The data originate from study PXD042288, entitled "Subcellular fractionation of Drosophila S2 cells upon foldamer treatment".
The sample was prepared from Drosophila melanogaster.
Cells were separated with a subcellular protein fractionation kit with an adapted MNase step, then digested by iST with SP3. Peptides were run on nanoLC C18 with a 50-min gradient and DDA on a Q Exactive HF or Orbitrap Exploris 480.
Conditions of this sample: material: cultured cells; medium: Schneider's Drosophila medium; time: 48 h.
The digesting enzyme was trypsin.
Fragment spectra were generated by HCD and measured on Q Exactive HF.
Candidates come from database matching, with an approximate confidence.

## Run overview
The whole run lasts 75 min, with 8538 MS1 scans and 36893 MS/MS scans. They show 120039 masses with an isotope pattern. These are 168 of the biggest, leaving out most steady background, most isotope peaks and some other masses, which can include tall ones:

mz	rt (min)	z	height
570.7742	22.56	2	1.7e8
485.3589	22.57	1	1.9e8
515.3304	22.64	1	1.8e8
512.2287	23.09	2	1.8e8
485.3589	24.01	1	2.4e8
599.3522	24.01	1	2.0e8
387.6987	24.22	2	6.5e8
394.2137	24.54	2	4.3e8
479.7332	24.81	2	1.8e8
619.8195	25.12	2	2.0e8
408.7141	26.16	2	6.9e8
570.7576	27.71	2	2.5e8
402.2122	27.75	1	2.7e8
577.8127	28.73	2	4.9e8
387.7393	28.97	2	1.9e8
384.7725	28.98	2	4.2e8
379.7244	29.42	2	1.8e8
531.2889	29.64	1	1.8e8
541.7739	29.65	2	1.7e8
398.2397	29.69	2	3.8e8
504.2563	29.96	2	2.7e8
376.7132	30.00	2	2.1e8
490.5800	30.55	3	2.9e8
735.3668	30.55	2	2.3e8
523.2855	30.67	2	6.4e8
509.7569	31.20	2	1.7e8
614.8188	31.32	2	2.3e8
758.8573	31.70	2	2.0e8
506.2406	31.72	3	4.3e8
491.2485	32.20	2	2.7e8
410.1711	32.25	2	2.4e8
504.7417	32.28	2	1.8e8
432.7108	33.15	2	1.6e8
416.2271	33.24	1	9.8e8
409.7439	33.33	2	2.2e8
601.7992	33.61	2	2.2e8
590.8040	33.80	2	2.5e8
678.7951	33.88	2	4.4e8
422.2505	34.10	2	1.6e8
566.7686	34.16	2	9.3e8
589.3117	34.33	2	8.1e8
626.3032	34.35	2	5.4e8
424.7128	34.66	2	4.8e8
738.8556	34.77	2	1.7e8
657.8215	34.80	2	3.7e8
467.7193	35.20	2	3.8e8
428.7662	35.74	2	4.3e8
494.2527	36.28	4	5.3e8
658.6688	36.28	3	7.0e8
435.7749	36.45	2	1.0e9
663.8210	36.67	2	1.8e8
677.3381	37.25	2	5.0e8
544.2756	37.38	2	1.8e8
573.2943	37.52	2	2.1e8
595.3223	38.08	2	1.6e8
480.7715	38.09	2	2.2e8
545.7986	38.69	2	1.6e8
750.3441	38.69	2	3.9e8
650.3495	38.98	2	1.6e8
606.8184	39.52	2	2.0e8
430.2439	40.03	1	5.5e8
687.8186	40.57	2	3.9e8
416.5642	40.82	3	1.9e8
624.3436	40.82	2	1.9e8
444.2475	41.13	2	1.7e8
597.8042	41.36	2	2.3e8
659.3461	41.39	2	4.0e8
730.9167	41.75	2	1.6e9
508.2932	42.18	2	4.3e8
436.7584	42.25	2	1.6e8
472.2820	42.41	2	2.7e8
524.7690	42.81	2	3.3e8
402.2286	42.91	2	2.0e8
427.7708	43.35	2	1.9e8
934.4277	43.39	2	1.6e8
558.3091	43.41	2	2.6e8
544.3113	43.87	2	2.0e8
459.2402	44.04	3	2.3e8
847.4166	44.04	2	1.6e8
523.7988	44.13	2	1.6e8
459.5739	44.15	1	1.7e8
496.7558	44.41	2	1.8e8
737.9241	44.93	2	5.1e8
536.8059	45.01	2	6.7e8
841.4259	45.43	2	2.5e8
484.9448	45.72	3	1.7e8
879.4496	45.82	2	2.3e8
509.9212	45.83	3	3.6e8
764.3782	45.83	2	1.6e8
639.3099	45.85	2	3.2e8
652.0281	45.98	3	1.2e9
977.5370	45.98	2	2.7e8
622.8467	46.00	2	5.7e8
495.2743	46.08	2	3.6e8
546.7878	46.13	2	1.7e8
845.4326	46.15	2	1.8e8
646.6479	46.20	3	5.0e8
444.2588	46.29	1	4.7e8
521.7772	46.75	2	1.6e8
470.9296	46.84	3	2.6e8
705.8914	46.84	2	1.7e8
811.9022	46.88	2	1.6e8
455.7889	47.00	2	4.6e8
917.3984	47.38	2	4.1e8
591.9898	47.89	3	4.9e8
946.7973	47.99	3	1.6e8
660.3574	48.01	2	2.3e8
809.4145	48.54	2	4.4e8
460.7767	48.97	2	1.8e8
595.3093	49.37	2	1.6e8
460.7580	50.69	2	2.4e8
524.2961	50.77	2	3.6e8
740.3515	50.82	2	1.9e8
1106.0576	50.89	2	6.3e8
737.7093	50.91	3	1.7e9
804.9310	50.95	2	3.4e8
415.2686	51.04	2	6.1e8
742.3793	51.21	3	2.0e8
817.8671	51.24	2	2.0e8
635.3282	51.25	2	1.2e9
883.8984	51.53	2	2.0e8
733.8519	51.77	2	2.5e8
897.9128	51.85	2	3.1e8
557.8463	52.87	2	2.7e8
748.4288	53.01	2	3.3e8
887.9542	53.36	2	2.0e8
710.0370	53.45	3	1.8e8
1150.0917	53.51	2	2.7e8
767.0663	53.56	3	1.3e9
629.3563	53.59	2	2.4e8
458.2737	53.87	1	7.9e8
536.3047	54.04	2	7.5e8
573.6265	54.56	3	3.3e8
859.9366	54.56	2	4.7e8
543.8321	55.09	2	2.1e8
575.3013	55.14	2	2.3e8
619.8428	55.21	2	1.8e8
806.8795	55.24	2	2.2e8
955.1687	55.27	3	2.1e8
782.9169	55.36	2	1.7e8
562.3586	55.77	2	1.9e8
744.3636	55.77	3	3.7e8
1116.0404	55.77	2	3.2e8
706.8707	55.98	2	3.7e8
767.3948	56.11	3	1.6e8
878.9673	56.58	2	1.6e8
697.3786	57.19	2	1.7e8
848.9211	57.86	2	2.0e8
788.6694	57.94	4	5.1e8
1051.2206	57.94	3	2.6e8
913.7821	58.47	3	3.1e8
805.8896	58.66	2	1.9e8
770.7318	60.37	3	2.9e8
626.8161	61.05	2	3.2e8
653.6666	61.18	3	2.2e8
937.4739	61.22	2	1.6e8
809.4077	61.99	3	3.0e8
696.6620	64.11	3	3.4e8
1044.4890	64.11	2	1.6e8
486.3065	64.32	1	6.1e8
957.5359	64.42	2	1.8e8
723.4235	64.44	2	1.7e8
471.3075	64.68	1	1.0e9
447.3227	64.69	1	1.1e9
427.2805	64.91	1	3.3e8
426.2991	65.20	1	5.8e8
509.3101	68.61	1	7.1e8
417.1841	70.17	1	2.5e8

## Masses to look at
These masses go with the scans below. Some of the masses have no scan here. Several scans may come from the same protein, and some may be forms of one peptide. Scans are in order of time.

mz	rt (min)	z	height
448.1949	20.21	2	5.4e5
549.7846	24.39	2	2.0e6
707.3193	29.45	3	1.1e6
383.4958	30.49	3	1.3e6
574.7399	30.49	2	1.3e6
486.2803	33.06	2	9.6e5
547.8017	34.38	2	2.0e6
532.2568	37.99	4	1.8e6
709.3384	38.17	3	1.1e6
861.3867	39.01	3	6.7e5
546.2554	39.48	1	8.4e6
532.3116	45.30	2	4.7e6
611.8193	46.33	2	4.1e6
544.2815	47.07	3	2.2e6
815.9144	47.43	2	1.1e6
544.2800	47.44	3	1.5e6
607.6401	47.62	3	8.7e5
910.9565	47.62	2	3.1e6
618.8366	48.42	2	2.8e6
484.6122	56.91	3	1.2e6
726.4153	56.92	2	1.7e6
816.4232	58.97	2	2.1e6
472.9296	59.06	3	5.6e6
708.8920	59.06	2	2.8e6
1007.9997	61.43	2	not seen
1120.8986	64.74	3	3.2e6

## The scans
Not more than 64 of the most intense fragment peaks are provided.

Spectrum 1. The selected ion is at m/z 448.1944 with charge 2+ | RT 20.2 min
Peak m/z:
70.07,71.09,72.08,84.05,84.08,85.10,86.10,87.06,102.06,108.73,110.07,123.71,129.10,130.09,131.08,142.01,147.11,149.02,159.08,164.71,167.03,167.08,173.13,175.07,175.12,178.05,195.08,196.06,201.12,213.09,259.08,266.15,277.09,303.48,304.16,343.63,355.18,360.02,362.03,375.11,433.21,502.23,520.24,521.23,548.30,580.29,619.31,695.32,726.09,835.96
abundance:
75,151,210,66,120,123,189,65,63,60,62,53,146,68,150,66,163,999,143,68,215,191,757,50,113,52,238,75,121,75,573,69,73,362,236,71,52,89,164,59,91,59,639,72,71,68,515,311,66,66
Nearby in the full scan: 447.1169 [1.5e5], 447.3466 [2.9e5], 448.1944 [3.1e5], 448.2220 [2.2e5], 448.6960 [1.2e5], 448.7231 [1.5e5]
Fragment assignments:
175.12  y1
304.16  y2
433.21  y3
520.24  y4
619.31  y5
277.09  b2
502.23  y4-H2O
213.09  b2-CH4SO
259.08  b2-H2O
102.06  a1
72.08  imm. V
84.05  imm. E-H2O
Interpretation: EM(+15.99)VSEER (confident, 99%)
Protein: Cullin-2 (Cul2, Q9V9R2)

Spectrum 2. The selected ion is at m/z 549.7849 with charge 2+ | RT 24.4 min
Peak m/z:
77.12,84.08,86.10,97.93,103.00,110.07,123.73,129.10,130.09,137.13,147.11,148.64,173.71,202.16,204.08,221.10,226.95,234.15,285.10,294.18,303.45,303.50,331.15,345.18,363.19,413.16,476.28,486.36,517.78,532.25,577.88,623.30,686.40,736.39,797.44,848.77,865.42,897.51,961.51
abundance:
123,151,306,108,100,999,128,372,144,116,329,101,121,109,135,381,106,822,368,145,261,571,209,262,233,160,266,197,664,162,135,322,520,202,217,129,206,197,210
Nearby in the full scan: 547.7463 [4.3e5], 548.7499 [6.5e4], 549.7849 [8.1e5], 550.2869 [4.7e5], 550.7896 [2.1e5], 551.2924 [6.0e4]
Fragment assignments:
147.11  y1
234.15  y2
363.19  y3
476.28  y4
686.40  y6
961.51  y8
285.10  b2
413.16  b3
623.30  b5
736.39  b6
865.42  b7
129.10  y1-H2O
130.09  y1-NH3
345.18  y3-H2O
797.44  y7-NH3
897.51  y8-CH4SO
221.10  b2-CH4SO
517.78  precursor-CH4SO++
84.08  imm. K-NH3
86.10  imm. L/I
110.07  imm. H
Interpretation: HM(+15.99)QPIIESK (confident, 99%)
Protein: Cullin-2 (Cul2, Q9V9R2)

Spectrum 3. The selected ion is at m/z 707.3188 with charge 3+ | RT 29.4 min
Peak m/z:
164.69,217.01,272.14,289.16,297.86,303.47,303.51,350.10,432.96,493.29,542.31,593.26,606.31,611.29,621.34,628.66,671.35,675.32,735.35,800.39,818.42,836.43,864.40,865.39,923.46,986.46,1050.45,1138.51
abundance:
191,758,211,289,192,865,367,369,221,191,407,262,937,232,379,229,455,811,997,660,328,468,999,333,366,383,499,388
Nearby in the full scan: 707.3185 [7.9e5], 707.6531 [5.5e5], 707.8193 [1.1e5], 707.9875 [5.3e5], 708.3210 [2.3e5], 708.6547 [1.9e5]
Fragment assignments:
289.16  y2
606.31  y5
735.35  y6
864.40  y7
1050.45  y9
621.34  b5
836.43  b7
923.46  b8
593.26  b10++
272.14  y2-NH3
542.31  y5-CH4SO
671.35  y6-CH4SO
800.39  y7-CH4SO
986.46  y9-CH4SO
818.42  b7-H2O
350.10  SM(+15.99)D internal
Interpretation: LIHEQSQSM(+15.99)DAEEGM(+15.99)INR (confident, 99%)
Protein: Cullin-2 (Cul2, Q9V9R2)

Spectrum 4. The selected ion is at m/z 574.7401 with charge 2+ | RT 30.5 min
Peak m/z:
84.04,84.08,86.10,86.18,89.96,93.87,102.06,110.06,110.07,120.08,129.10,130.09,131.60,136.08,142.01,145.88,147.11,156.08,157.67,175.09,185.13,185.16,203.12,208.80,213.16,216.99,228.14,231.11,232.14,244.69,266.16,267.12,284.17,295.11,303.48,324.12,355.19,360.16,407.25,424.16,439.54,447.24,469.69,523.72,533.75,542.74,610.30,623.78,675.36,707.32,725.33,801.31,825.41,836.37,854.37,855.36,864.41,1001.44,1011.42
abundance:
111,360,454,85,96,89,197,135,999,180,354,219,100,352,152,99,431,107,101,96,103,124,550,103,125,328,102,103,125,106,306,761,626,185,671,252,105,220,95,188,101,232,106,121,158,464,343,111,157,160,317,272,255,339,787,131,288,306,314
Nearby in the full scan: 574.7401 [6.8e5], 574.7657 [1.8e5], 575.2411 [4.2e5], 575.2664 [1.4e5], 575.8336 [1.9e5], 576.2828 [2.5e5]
Fragment assignments:
147.11  y1
284.17  y2
447.24  y3
610.30  y4
725.33  y5
854.37  y6
1001.44  y7
295.11  b2
424.16  b3
129.10  y1-H2O
130.09  y1-NH3
266.16  y2-H2O
707.32  y5-H2O
231.11  b2-CH4SO
360.16  b3-CH4SO
801.31  b6-CH4SO
267.12  a2
542.74  precursor-CH4SO++
84.04  imm. E-H2O
84.08  imm. K-NH3
102.06  imm. E
110.07  imm. H
120.08  imm. F
136.08  imm. Y
Interpretation: M(+15.99)FEDYYHK (confident, 99%)
Protein: Cullin-2 (Cul2, Q9V9R2)

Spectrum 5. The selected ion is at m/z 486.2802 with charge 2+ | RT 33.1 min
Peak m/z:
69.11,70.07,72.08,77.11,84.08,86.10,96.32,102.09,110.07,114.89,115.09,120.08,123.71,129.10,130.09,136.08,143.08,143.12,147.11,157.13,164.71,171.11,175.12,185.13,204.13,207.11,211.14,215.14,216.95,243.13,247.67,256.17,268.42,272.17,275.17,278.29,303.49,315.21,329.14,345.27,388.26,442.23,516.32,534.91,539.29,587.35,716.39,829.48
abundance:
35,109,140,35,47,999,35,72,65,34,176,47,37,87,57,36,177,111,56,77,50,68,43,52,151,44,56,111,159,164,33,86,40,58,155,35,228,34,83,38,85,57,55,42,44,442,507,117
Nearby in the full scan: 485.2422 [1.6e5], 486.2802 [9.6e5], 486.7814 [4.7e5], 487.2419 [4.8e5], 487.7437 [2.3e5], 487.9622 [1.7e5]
Fragment assignments:
147.11  y1
204.13  y2
275.17  y3
388.26  y4
516.32  y5
587.35  y6
716.39  y7
829.48  y8
143.08  b2
256.17  b3
129.10  y1-H2O
130.09  y1-NH3
115.09  a2
157.13  AI-CO internal
185.13  AI internal
215.14  IE-CO internal
243.13  IE internal
329.14  EAQ internal
442.23  IEAQ internal
84.08  imm. K-NH3
86.10  imm. L/I
Interpretation: AAIEAQLAGK (confident, 99%)
Protein: RNA-binding protein NOB1 (Dmel\CG2972, Q9W2Y4)

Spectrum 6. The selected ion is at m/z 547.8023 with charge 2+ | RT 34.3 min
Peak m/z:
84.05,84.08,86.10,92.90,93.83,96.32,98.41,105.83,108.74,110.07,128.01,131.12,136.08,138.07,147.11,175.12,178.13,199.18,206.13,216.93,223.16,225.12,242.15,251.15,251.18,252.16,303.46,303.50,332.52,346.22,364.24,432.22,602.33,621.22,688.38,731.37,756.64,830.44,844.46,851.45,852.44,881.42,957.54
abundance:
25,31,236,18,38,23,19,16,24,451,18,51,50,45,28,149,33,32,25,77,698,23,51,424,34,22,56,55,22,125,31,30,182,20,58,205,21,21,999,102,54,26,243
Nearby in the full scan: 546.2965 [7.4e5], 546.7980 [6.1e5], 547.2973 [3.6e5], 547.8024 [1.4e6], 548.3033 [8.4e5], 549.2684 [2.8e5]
Fragment assignments:
175.12  y1
432.22  y4
602.33  y6
731.37  y7
844.46  y8
957.54  y9
251.15  b2
364.24  b3
346.22  b3-H2O
223.16  a2
242.15  GIA internal
84.05  imm. E-H2O
86.10  imm. L/I
110.07  imm. H
Interpretation: HILEGIAADR (confident, 99%)
Protein: Cullin-2 (Cul2, Q9V9R2)

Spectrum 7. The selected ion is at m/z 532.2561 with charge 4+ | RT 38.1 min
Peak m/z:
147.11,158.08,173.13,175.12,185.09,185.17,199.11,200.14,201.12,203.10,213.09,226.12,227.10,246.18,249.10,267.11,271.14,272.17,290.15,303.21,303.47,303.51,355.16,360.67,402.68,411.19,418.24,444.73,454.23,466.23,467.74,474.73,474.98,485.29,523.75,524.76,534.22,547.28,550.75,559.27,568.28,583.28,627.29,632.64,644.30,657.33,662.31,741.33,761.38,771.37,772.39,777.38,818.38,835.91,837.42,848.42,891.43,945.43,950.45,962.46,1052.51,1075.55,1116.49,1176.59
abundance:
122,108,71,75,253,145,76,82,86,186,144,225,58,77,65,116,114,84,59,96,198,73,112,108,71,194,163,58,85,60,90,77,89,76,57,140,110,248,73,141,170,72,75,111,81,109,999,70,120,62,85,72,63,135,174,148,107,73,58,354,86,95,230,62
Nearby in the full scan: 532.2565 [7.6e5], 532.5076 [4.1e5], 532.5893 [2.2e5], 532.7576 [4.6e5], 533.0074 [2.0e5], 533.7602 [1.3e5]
Fragment assignments:
147.11  y1
303.21  y2
418.24  y3
547.28  y4
662.31  y5
761.38  y6
848.42  y7
962.46  y8
1075.55  y9
1176.59  y10
657.33  y11++
771.37  y13++
835.91  y14++
632.64  y16+++
474.73  y16++++
644.30  y5-H2O
945.43  y8-NH3
891.43  y15-NH3++
213.09  b2-H2O
203.10  a2
199.11  TP internal
226.12  PQ internal
249.10  EH-H2O internal
267.11  EH internal
355.16  PQE internal
454.23  PQEV internal
583.28  PQEVE internal
474.98  y16++++ isotope
Interpretation: ETPQEVEHTINSVDEDRK (confident, 99%)
Protein: Cullin-2 (Cul2, Q9V9R2)

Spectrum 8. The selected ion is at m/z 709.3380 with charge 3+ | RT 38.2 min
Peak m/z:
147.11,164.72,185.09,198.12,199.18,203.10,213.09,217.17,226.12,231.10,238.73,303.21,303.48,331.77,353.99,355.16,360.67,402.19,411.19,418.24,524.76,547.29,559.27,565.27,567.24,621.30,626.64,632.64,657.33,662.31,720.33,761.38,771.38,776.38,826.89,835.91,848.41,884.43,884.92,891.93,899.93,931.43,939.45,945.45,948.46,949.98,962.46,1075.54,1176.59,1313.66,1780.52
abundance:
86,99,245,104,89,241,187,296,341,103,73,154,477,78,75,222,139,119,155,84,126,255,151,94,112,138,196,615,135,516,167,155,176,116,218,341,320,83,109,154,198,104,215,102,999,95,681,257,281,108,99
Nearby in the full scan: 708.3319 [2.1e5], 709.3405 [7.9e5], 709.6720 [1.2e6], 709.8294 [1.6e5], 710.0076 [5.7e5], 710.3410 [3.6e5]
The same neutral mass as scan 7, at another charge and at about the same time. Recurring here: scan 7's y7, y8, y9, y10, y11++, y13++, y14++ and y16+++.
Fragment assignments:
147.11  y1
303.21  y2
418.24  y3
547.29  y4
662.31  y5
761.38  y6
848.41  y7
962.46  y8
1075.54  y9
1176.59  y10
1313.66  y11
657.33  y11++
771.38  y13++
835.91  y14++
899.93  y15++
948.46  y16++
632.64  y16+++
231.10  b2
826.89  y14-H2O++
939.45  y16-H2O++
213.09  b2-H2O
567.24  b5-H2O
203.10  a2
198.12  PQ-CO internal
226.12  PQ internal
355.16  PQE internal
720.33  PQEVEH internal
Interpretation: ETPQEVEHTINSVDEDRK (confident, 99%)
Protein: Cullin-2 (Cul2, Q9V9R2)

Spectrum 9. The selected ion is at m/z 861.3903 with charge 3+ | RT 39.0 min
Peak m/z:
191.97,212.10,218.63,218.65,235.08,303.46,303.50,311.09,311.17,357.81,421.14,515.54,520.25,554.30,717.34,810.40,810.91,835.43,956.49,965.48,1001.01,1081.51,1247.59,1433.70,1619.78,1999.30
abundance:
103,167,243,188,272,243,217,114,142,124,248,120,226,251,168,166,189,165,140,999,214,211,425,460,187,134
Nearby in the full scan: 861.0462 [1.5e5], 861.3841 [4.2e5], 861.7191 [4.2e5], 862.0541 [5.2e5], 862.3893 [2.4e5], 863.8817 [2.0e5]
Fragment assignments:
520.25  y6
835.43  y9
1247.59  y13
1433.70  y15
717.34  y15++
1619.78  y17
810.40  y17++
965.48  y20++
1001.01  y21++
1081.51  y22++
235.08  b2
421.14  b4
956.49  y20-H2O++
212.10  PN internal
311.17  PNV internal
Interpretation: M[+15.9949]SGEC[+58.0055]APNVSVSVSTSHTTISGGGSR (fairly confident, 90%)
Protein: Keratin, type II cytoskeletal 1 (KRT1, P04264, Homo sapiens) (or a close relative), a common contaminant

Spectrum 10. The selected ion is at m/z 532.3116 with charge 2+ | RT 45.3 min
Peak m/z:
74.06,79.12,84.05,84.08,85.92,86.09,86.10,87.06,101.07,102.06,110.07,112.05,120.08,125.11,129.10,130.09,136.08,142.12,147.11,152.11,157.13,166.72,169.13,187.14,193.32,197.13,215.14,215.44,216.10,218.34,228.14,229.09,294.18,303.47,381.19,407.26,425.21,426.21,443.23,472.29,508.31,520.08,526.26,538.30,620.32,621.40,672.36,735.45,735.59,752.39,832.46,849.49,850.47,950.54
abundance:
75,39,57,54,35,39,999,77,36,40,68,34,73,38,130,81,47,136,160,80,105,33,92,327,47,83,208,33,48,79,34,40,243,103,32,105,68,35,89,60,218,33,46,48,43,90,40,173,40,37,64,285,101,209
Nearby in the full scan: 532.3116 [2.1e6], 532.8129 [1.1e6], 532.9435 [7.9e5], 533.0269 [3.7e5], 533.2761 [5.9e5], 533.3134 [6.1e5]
Fragment assignments:
147.11  y1
294.18  y2
407.26  y3
508.31  y4
621.40  y5
735.45  y6
849.49  y7
950.54  y8
215.14  b2
443.23  b4
129.10  y1-H2O
130.09  y1-NH3
832.46  y7-NH3
197.13  b2-H2O
425.21  b4-H2O
538.30  b5-H2O
187.14  a2
216.10  TN internal
228.14  NI internal
229.09  NN internal
74.06  imm. T
84.08  imm. K-NH3
86.10  imm. L/I
87.06  imm. N
120.08  imm. F
Interpretation: LTNNITIFK (confident, 99%)
Protein: Cullin-2 (Cul2, Q9V9R2)

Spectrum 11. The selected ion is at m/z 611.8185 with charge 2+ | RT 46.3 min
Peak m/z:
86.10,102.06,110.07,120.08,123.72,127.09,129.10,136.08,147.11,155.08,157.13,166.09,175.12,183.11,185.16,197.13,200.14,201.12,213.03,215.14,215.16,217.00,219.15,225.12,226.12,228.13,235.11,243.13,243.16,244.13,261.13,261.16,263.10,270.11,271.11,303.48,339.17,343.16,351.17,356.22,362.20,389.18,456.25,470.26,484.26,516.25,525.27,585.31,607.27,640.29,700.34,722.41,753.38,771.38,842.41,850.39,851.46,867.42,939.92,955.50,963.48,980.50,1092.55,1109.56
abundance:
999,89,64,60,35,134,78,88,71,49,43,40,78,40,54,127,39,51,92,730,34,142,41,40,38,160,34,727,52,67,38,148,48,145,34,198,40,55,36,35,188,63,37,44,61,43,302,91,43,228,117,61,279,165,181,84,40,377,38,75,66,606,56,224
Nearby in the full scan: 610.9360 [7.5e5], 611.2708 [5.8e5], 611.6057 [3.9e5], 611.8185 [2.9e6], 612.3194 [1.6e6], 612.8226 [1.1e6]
Fragment assignments:
147.11  y1
261.16  y2
362.20  y3
525.27  y4
640.29  y5
753.38  y6
867.42  y7
980.50  y8
1109.56  y9
243.13  b2
356.22  b3
470.26  b4
129.10  y1-H2O
244.13  y2-NH3
850.39  y7-NH3
963.48  y8-NH3
225.12  b2-H2O
215.14  a2
200.14  LN-CO internal
228.13  LN internal
343.16  NLD internal
456.25  LNLD internal
86.10  imm. L/I
102.06  imm. E
136.08  imm. Y
Interpretation: IELNLDYTNK (confident, 99%)
Protein: Cullin-2 (Cul2, Q9V9R2)

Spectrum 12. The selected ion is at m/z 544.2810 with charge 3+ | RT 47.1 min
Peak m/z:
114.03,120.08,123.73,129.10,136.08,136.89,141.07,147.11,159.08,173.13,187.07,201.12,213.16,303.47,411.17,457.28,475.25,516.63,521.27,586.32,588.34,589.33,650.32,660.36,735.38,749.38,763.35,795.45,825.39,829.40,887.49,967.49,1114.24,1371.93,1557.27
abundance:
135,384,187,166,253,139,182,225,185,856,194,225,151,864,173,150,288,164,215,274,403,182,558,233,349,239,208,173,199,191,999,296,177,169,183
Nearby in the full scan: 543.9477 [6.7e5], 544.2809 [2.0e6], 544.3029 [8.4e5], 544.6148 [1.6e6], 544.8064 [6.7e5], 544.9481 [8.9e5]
Fragment assignments:
147.11  y1
521.27  y4
650.32  y5
749.38  y6
967.49  y8
187.07  b2
735.38  b7
129.10  y1-H2O
457.28  y4-CH4SO
586.32  y5-CH4SO
475.25  y8-H2O++
159.08  a2
120.08  imm. F
Interpretation: GENIHIAFVENM(+15.99)LK (confident, 99%)
Protein: Cullin-2 (Cul2, Q9V9R2)

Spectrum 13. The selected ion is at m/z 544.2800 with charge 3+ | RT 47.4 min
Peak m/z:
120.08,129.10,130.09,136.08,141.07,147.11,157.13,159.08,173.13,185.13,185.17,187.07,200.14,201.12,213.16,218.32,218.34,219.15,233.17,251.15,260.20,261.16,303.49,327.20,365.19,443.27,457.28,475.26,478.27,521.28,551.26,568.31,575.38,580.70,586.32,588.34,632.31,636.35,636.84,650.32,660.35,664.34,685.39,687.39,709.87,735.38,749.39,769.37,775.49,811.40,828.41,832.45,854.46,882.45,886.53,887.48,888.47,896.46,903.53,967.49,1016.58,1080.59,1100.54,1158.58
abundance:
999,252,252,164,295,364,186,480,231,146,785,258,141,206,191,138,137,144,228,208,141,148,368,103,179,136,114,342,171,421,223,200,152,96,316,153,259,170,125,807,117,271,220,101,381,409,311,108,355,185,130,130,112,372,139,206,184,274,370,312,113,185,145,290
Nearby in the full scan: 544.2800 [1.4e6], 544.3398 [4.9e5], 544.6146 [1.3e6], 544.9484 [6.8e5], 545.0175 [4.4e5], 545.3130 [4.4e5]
The same precursor as scan 12 and at about the same time. The peaks in common include scan 12's b2, b7, y1, y4, y5, y6 and y8.
Fragment assignments:
147.11  y1
260.20  y2
521.28  y4
650.32  y5
749.39  y6
896.46  y7
967.49  y8
1080.59  y9
187.07  b2
551.26  b5
664.34  b6
735.38  b7
882.45  b8
129.10  y1-H2O
130.09  y1-NH3
457.28  y4-CH4SO
586.32  y5-CH4SO
632.31  y5-H2O
685.39  y6-CH4SO
832.45  y7-CH4SO
1016.58  y9-CH4SO
159.08  a2
636.35  a6
854.46  a8
365.19  NIH internal
120.08  imm. F
Interpretation: GENIHIAFVENM(+15.99)LK (confident, 99%)
Protein: Cullin-2 (Cul2, Q9V9R2)

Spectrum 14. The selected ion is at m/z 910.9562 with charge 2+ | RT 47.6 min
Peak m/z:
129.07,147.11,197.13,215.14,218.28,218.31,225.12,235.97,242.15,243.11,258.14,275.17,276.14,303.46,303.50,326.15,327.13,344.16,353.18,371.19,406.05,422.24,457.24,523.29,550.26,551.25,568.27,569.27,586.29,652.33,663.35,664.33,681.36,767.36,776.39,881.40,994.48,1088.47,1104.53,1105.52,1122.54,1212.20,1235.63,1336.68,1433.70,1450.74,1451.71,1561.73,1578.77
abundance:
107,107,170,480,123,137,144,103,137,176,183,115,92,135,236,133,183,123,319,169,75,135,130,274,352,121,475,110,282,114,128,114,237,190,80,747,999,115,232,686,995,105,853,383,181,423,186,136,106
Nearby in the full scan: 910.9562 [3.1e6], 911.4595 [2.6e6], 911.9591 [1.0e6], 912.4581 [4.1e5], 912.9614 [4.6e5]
Fragment assignments:
147.11  y1
275.17  y2
422.24  y3
523.29  y4
652.33  y5
767.36  y6
881.40  y7
994.48  y8
1122.54  y9
1235.63  y10
1336.68  y11
1450.74  y12
1578.77  y13
371.19  b3
586.29  b5
258.14  y2-NH3
1104.53  y9-H2O
1105.52  y9-NH3
1433.70  y12-NH3
225.12  b2-H2O
353.18  b3-H2O
568.27  b5-H2O
569.27  b5-NH3
681.36  b6-H2O
215.14  a2
242.15  IQ internal
243.11  QN internal
276.14  FQ internal
326.15  QNT-H2O internal
344.16  QNT internal
457.24  IQNT internal
Interpretation: EIQNTLQLNDETFQK (confident, 99%)
Protein: Cullin-2 (Cul2, Q9V9R2)

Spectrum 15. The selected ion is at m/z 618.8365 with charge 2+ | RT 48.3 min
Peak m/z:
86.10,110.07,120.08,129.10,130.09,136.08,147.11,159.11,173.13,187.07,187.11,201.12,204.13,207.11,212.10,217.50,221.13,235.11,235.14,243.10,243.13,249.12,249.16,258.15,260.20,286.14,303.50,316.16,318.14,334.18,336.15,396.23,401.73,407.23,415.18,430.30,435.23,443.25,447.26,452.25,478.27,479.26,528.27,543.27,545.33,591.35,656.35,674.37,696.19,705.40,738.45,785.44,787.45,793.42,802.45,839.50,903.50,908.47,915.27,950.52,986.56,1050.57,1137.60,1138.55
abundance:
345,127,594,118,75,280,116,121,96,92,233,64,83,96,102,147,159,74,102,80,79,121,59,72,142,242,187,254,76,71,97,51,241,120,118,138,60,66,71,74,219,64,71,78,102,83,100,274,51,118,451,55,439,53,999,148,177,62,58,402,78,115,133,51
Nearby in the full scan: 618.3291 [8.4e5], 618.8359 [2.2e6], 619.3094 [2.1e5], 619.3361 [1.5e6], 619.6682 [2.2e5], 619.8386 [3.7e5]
Fragment assignments:
147.11  y1
260.20  y2
407.23  y3
478.27  y4
591.35  y5
705.40  y6
802.45  y7
401.73  y7++
903.50  y8
452.25  y8++
1050.57  y9
1137.60  y10
187.11  b2
334.18  b3
435.23  b4
129.10  y1-H2O
130.09  y1-NH3
738.45  y7-CH4SO
839.50  y8-CH4SO
443.25  y8-H2O++
316.16  b3-H2O
159.11  a2
207.11  SF-CO internal
212.10  PN internal
221.13  FT-CO internal
235.11  SF internal
249.12  FT internal
318.14  SFT-H2O internal
336.15  SFT internal
396.23  PNIA internal
86.10  imm. L/I
120.08  imm. F
Interpretation: VSFTPNIAM(+15.99)IK (confident, 99%)
Protein: Cullin-2 (Cul2, Q9V9R2)

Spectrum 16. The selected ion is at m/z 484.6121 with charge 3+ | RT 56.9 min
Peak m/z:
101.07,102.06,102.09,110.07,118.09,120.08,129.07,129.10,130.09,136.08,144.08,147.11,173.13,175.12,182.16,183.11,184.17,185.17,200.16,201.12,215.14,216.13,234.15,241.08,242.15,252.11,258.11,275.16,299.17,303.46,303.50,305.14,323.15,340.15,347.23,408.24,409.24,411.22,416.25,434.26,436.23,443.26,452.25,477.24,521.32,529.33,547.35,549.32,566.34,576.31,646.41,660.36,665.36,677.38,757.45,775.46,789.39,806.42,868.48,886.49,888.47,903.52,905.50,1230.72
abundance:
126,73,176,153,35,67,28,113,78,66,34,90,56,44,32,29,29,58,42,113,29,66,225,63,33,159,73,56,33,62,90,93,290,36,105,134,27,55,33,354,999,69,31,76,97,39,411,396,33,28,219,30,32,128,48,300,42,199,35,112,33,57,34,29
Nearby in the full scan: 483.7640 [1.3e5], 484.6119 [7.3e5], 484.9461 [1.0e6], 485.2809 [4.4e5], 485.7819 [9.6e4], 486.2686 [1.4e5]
Fragment assignments:
147.11  y1
234.15  y2
347.23  y3
434.26  y4
547.35  y5
646.41  y6
775.46  y7
903.52  y8
252.11  b2
323.15  b3
436.23  b4
549.32  b5
275.16  b5++
677.38  b6
806.42  b7
129.10  y1-H2O
130.09  y1-NH3
216.13  y2-H2O
416.25  y4-H2O
529.33  y5-H2O
757.45  y7-H2O
886.49  y8-NH3
443.26  y8-H2O++
305.14  b3-H2O
789.39  b7-NH3
408.24  a4
521.32  a5
173.13  LS-CO internal
183.11  LS-H2O internal
201.12  LS internal
242.15  IQ internal
258.11  QE internal
299.17  NAL internal
101.07  imm. Q
102.06  imm. E
110.07  imm. H
Interpretation: HNALIQEVLSLSK (confident, 99%)
Protein: Cullin-2 (Cul2, Q9V9R2)

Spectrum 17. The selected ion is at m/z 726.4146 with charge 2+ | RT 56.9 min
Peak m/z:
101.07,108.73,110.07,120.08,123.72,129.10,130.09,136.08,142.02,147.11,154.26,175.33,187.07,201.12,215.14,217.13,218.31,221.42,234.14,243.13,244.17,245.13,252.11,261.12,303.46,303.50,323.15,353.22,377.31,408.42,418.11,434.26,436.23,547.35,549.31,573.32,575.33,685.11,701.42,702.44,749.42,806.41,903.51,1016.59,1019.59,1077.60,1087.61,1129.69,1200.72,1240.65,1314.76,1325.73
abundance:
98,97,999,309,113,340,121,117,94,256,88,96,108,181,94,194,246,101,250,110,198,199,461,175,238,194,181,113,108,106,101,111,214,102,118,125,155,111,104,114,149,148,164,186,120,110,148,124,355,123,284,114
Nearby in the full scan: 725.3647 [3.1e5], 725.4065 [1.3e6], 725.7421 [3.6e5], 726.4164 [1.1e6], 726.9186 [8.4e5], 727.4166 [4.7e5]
The same neutral mass as scan 16, at another charge and at about the same time. Recurring here: scan 16's b4, b5, b7, y1, y2, y4, y5 and y8.
Fragment assignments:
147.11  y1
234.14  y2
434.26  y4
547.35  y5
903.51  y8
1016.59  y9
1129.69  y10
1200.72  y11
1314.76  y12
252.11  b2
323.15  b3
436.23  b4
549.31  b5
806.41  b7
129.10  y1-H2O
130.09  y1-NH3
1087.61  b10-H2O
201.12  LS internal
101.07  imm. Q
110.07  imm. H
Interpretation: HNALIQEVLSLSK (confident, 99%)
Protein: Cullin-2 (Cul2, Q9V9R2)

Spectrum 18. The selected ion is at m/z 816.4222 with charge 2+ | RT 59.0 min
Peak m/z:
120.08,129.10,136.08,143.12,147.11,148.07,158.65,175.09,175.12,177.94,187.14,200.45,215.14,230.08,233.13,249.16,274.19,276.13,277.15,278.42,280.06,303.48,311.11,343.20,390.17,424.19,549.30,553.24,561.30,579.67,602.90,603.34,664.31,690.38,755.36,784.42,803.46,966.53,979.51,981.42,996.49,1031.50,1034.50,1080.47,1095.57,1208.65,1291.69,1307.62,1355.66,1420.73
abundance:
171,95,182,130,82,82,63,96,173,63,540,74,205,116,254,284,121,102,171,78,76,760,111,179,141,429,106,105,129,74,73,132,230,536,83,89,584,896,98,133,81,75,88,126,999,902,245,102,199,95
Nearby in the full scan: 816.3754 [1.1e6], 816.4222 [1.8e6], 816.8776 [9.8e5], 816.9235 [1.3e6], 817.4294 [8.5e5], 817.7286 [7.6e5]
Fragment assignments:
175.12  y1
274.19  y2
603.34  y5
690.38  y6
803.46  y7
966.53  y8
1095.57  y9
1208.65  y10
277.15  b2
424.19  b3
1291.69  y11-CH4SO
249.16  a2
784.42  precursor-CH4SO++
311.11  YM(+15.99) internal
390.17  M(+15.99)IE internal
136.08  imm. Y
Interpretation: LYM(+15.99)IEYLSSELVR (confident, 99%)
Protein: Cullin-2 (Cul2, Q9V9R2)

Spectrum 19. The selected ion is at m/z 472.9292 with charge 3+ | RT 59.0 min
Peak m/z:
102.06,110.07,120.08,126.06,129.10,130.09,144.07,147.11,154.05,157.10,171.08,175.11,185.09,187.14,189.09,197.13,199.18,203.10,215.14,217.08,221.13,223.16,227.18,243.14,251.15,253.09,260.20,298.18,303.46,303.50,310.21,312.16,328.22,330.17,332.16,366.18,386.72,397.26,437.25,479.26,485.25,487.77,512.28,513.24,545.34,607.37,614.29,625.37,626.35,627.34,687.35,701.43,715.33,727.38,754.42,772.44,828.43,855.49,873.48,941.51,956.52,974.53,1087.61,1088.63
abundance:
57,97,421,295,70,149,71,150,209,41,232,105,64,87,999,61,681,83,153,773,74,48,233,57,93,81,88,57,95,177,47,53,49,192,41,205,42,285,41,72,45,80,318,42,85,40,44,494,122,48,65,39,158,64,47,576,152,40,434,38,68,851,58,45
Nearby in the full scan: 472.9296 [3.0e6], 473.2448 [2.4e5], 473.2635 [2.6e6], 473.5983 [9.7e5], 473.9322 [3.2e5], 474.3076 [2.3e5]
Fragment assignments:
147.11  y1
260.20  y2
397.26  y3
512.28  y4
625.37  y5
772.44  y6
386.72  y6++
873.48  y7
437.25  y7++
974.53  y8
487.77  y8++
1087.61  y9
217.08  b2
330.17  b3
129.10  y1-H2O
130.09  y1-NH3
754.42  y6-H2O
956.52  y8-H2O
312.16  b3-H2O
189.09  a2
175.11  TT-CO internal
185.09  TT-H2O internal
187.14  IT-CO internal
197.13  IT-H2O internal
199.18  LI-CO internal
203.10  TT internal
215.14  IT internal
223.16  HI-CO internal
227.18  LI internal
243.14  EL internal
251.15  HI internal
253.09  DH internal
310.21  LIT-H2O internal
328.22  LIT internal
366.18  LDH internal
479.26  LDHI internal
102.06  imm. E
110.07  imm. H
120.08  imm. F
Interpretation: SELITTFLDHIK (confident, 99%)
Protein: Cullin-2 (Cul2, Q9V9R2)

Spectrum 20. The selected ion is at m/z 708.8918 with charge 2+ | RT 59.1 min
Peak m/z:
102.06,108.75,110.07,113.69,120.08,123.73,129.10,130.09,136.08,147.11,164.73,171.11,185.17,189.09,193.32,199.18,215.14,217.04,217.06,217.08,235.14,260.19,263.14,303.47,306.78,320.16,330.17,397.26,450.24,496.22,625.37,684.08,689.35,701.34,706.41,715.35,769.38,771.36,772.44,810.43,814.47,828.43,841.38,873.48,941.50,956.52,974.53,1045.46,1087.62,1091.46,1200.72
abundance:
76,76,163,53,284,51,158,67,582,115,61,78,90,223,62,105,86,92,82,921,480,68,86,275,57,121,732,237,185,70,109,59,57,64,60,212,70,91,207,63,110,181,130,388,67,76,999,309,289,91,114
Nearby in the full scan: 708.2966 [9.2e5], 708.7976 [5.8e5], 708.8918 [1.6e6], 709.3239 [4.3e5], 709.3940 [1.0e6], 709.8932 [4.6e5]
The same neutral mass as scan 19, in a different charge state and at about the same time. Shared peaks include that scan's y1, y2, y3, y5, y6, y7, y8 and y9.
Fragment assignments:
147.11  y1
260.19  y2
397.26  y3
625.37  y5
772.44  y6
873.48  y7
974.53  y8
1087.62  y9
217.08  b2
330.17  b3
129.10  y1-H2O
130.09  y1-NH3
956.52  y8-H2O
189.09  a2
215.14  IT internal
102.06  imm. E
110.07  imm. H
120.08  imm. F
Interpretation: SELITTFLDHIK (confident, 99%)
Protein: Cullin-2 (Cul2, Q9V9R2)

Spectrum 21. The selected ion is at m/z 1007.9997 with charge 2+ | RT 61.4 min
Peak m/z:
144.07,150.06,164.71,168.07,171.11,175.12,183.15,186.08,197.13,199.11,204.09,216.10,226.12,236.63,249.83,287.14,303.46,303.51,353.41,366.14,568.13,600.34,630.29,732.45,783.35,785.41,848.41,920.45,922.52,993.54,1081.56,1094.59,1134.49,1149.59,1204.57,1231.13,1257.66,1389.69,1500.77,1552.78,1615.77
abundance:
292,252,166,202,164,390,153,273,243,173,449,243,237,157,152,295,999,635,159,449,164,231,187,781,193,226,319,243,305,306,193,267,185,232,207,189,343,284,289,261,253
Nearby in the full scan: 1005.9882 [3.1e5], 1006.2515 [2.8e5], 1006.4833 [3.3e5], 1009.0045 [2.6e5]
Fragment assignments:
175.12  y1
922.52  y8
993.54  y9
1094.59  y10
1257.66  y11
1500.77  y13
1615.77  y14
216.10  b2
287.14  b3
Interpretation: TNALDQDYTAGFSPFVLR (confident, 99%)
Protein: RNA-binding protein NOB1 (Dmel\CG2972, Q9W2Y4)

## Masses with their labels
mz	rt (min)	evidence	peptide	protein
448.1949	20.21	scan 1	EM(+15.99)VSEER	Cul2
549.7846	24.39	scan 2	HM(+15.99)QPIIESK	Cul2
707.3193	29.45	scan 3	LIHEQSQSM(+15.99)DAEEGM(+15.99)INR	Cul2
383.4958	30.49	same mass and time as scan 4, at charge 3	M(+15.99)FEDYYHK	Cul2
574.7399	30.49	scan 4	M(+15.99)FEDYYHK	Cul2
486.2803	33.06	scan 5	AAIEAQLAGK	RNA-binding protein NOB1 (Q9W2Y4)
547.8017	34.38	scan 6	HILEGIAADR	Cul2
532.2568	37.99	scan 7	ETPQEVEHTINSVDEDRK	Cul2
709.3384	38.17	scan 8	ETPQEVEHTINSVDEDRK	Cul2
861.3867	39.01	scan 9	M[+15.9949]SGEC[+58.0055]APNVSVSVSTSHTTISGGGSR	KRT1 of Homo sapiens (or a close relative), a contaminant
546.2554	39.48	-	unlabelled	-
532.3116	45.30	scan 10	LTNNITIFK	Cul2
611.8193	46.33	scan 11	IELNLDYTNK	Cul2
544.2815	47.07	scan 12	GENIHIAFVENM(+15.99)LK	Cul2
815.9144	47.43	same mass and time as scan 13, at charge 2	GENIHIAFVENM(+15.99)LK	Cul2
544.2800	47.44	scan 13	GENIHIAFVENM(+15.99)LK	Cul2
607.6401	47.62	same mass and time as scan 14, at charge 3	EIQNTLQLNDETFQK	Cul2
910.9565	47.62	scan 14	EIQNTLQLNDETFQK	Cul2
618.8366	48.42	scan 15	VSFTPNIAM(+15.99)IK	Cul2
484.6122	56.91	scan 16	HNALIQEVLSLSK	Cul2
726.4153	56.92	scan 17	HNALIQEVLSLSK	Cul2
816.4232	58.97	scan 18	LYM(+15.99)IEYLSSELVR	Cul2
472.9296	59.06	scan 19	SELITTFLDHIK	Cul2
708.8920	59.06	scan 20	SELITTFLDHIK	Cul2
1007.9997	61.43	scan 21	TNALDQDYTAGFSPFVLR	RNA-binding protein NOB1 (Q9W2Y4)
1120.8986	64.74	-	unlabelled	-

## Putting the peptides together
- Scans 1, 2, 3, 4, 6, 7, 8, 10, 11, 12, 13, 14, 15, 16, 17, 18, 19 and 20: 14 peptides of Cullin-2 (Cul2, Q9V9R2). These scans cover residues 157-179, 296-302, 322-333, 345-358, 427-435, 455-472, 549-556, 608-631, 646-655, 668-685 and 704-727 of its 753 residues.
- Scans 5 and 21: 2 peptides of RNA-binding protein NOB1 (Dmel\CG2972, Q9W2Y4). These scans cover residues 179-188 and 417-434 of its 472 residues.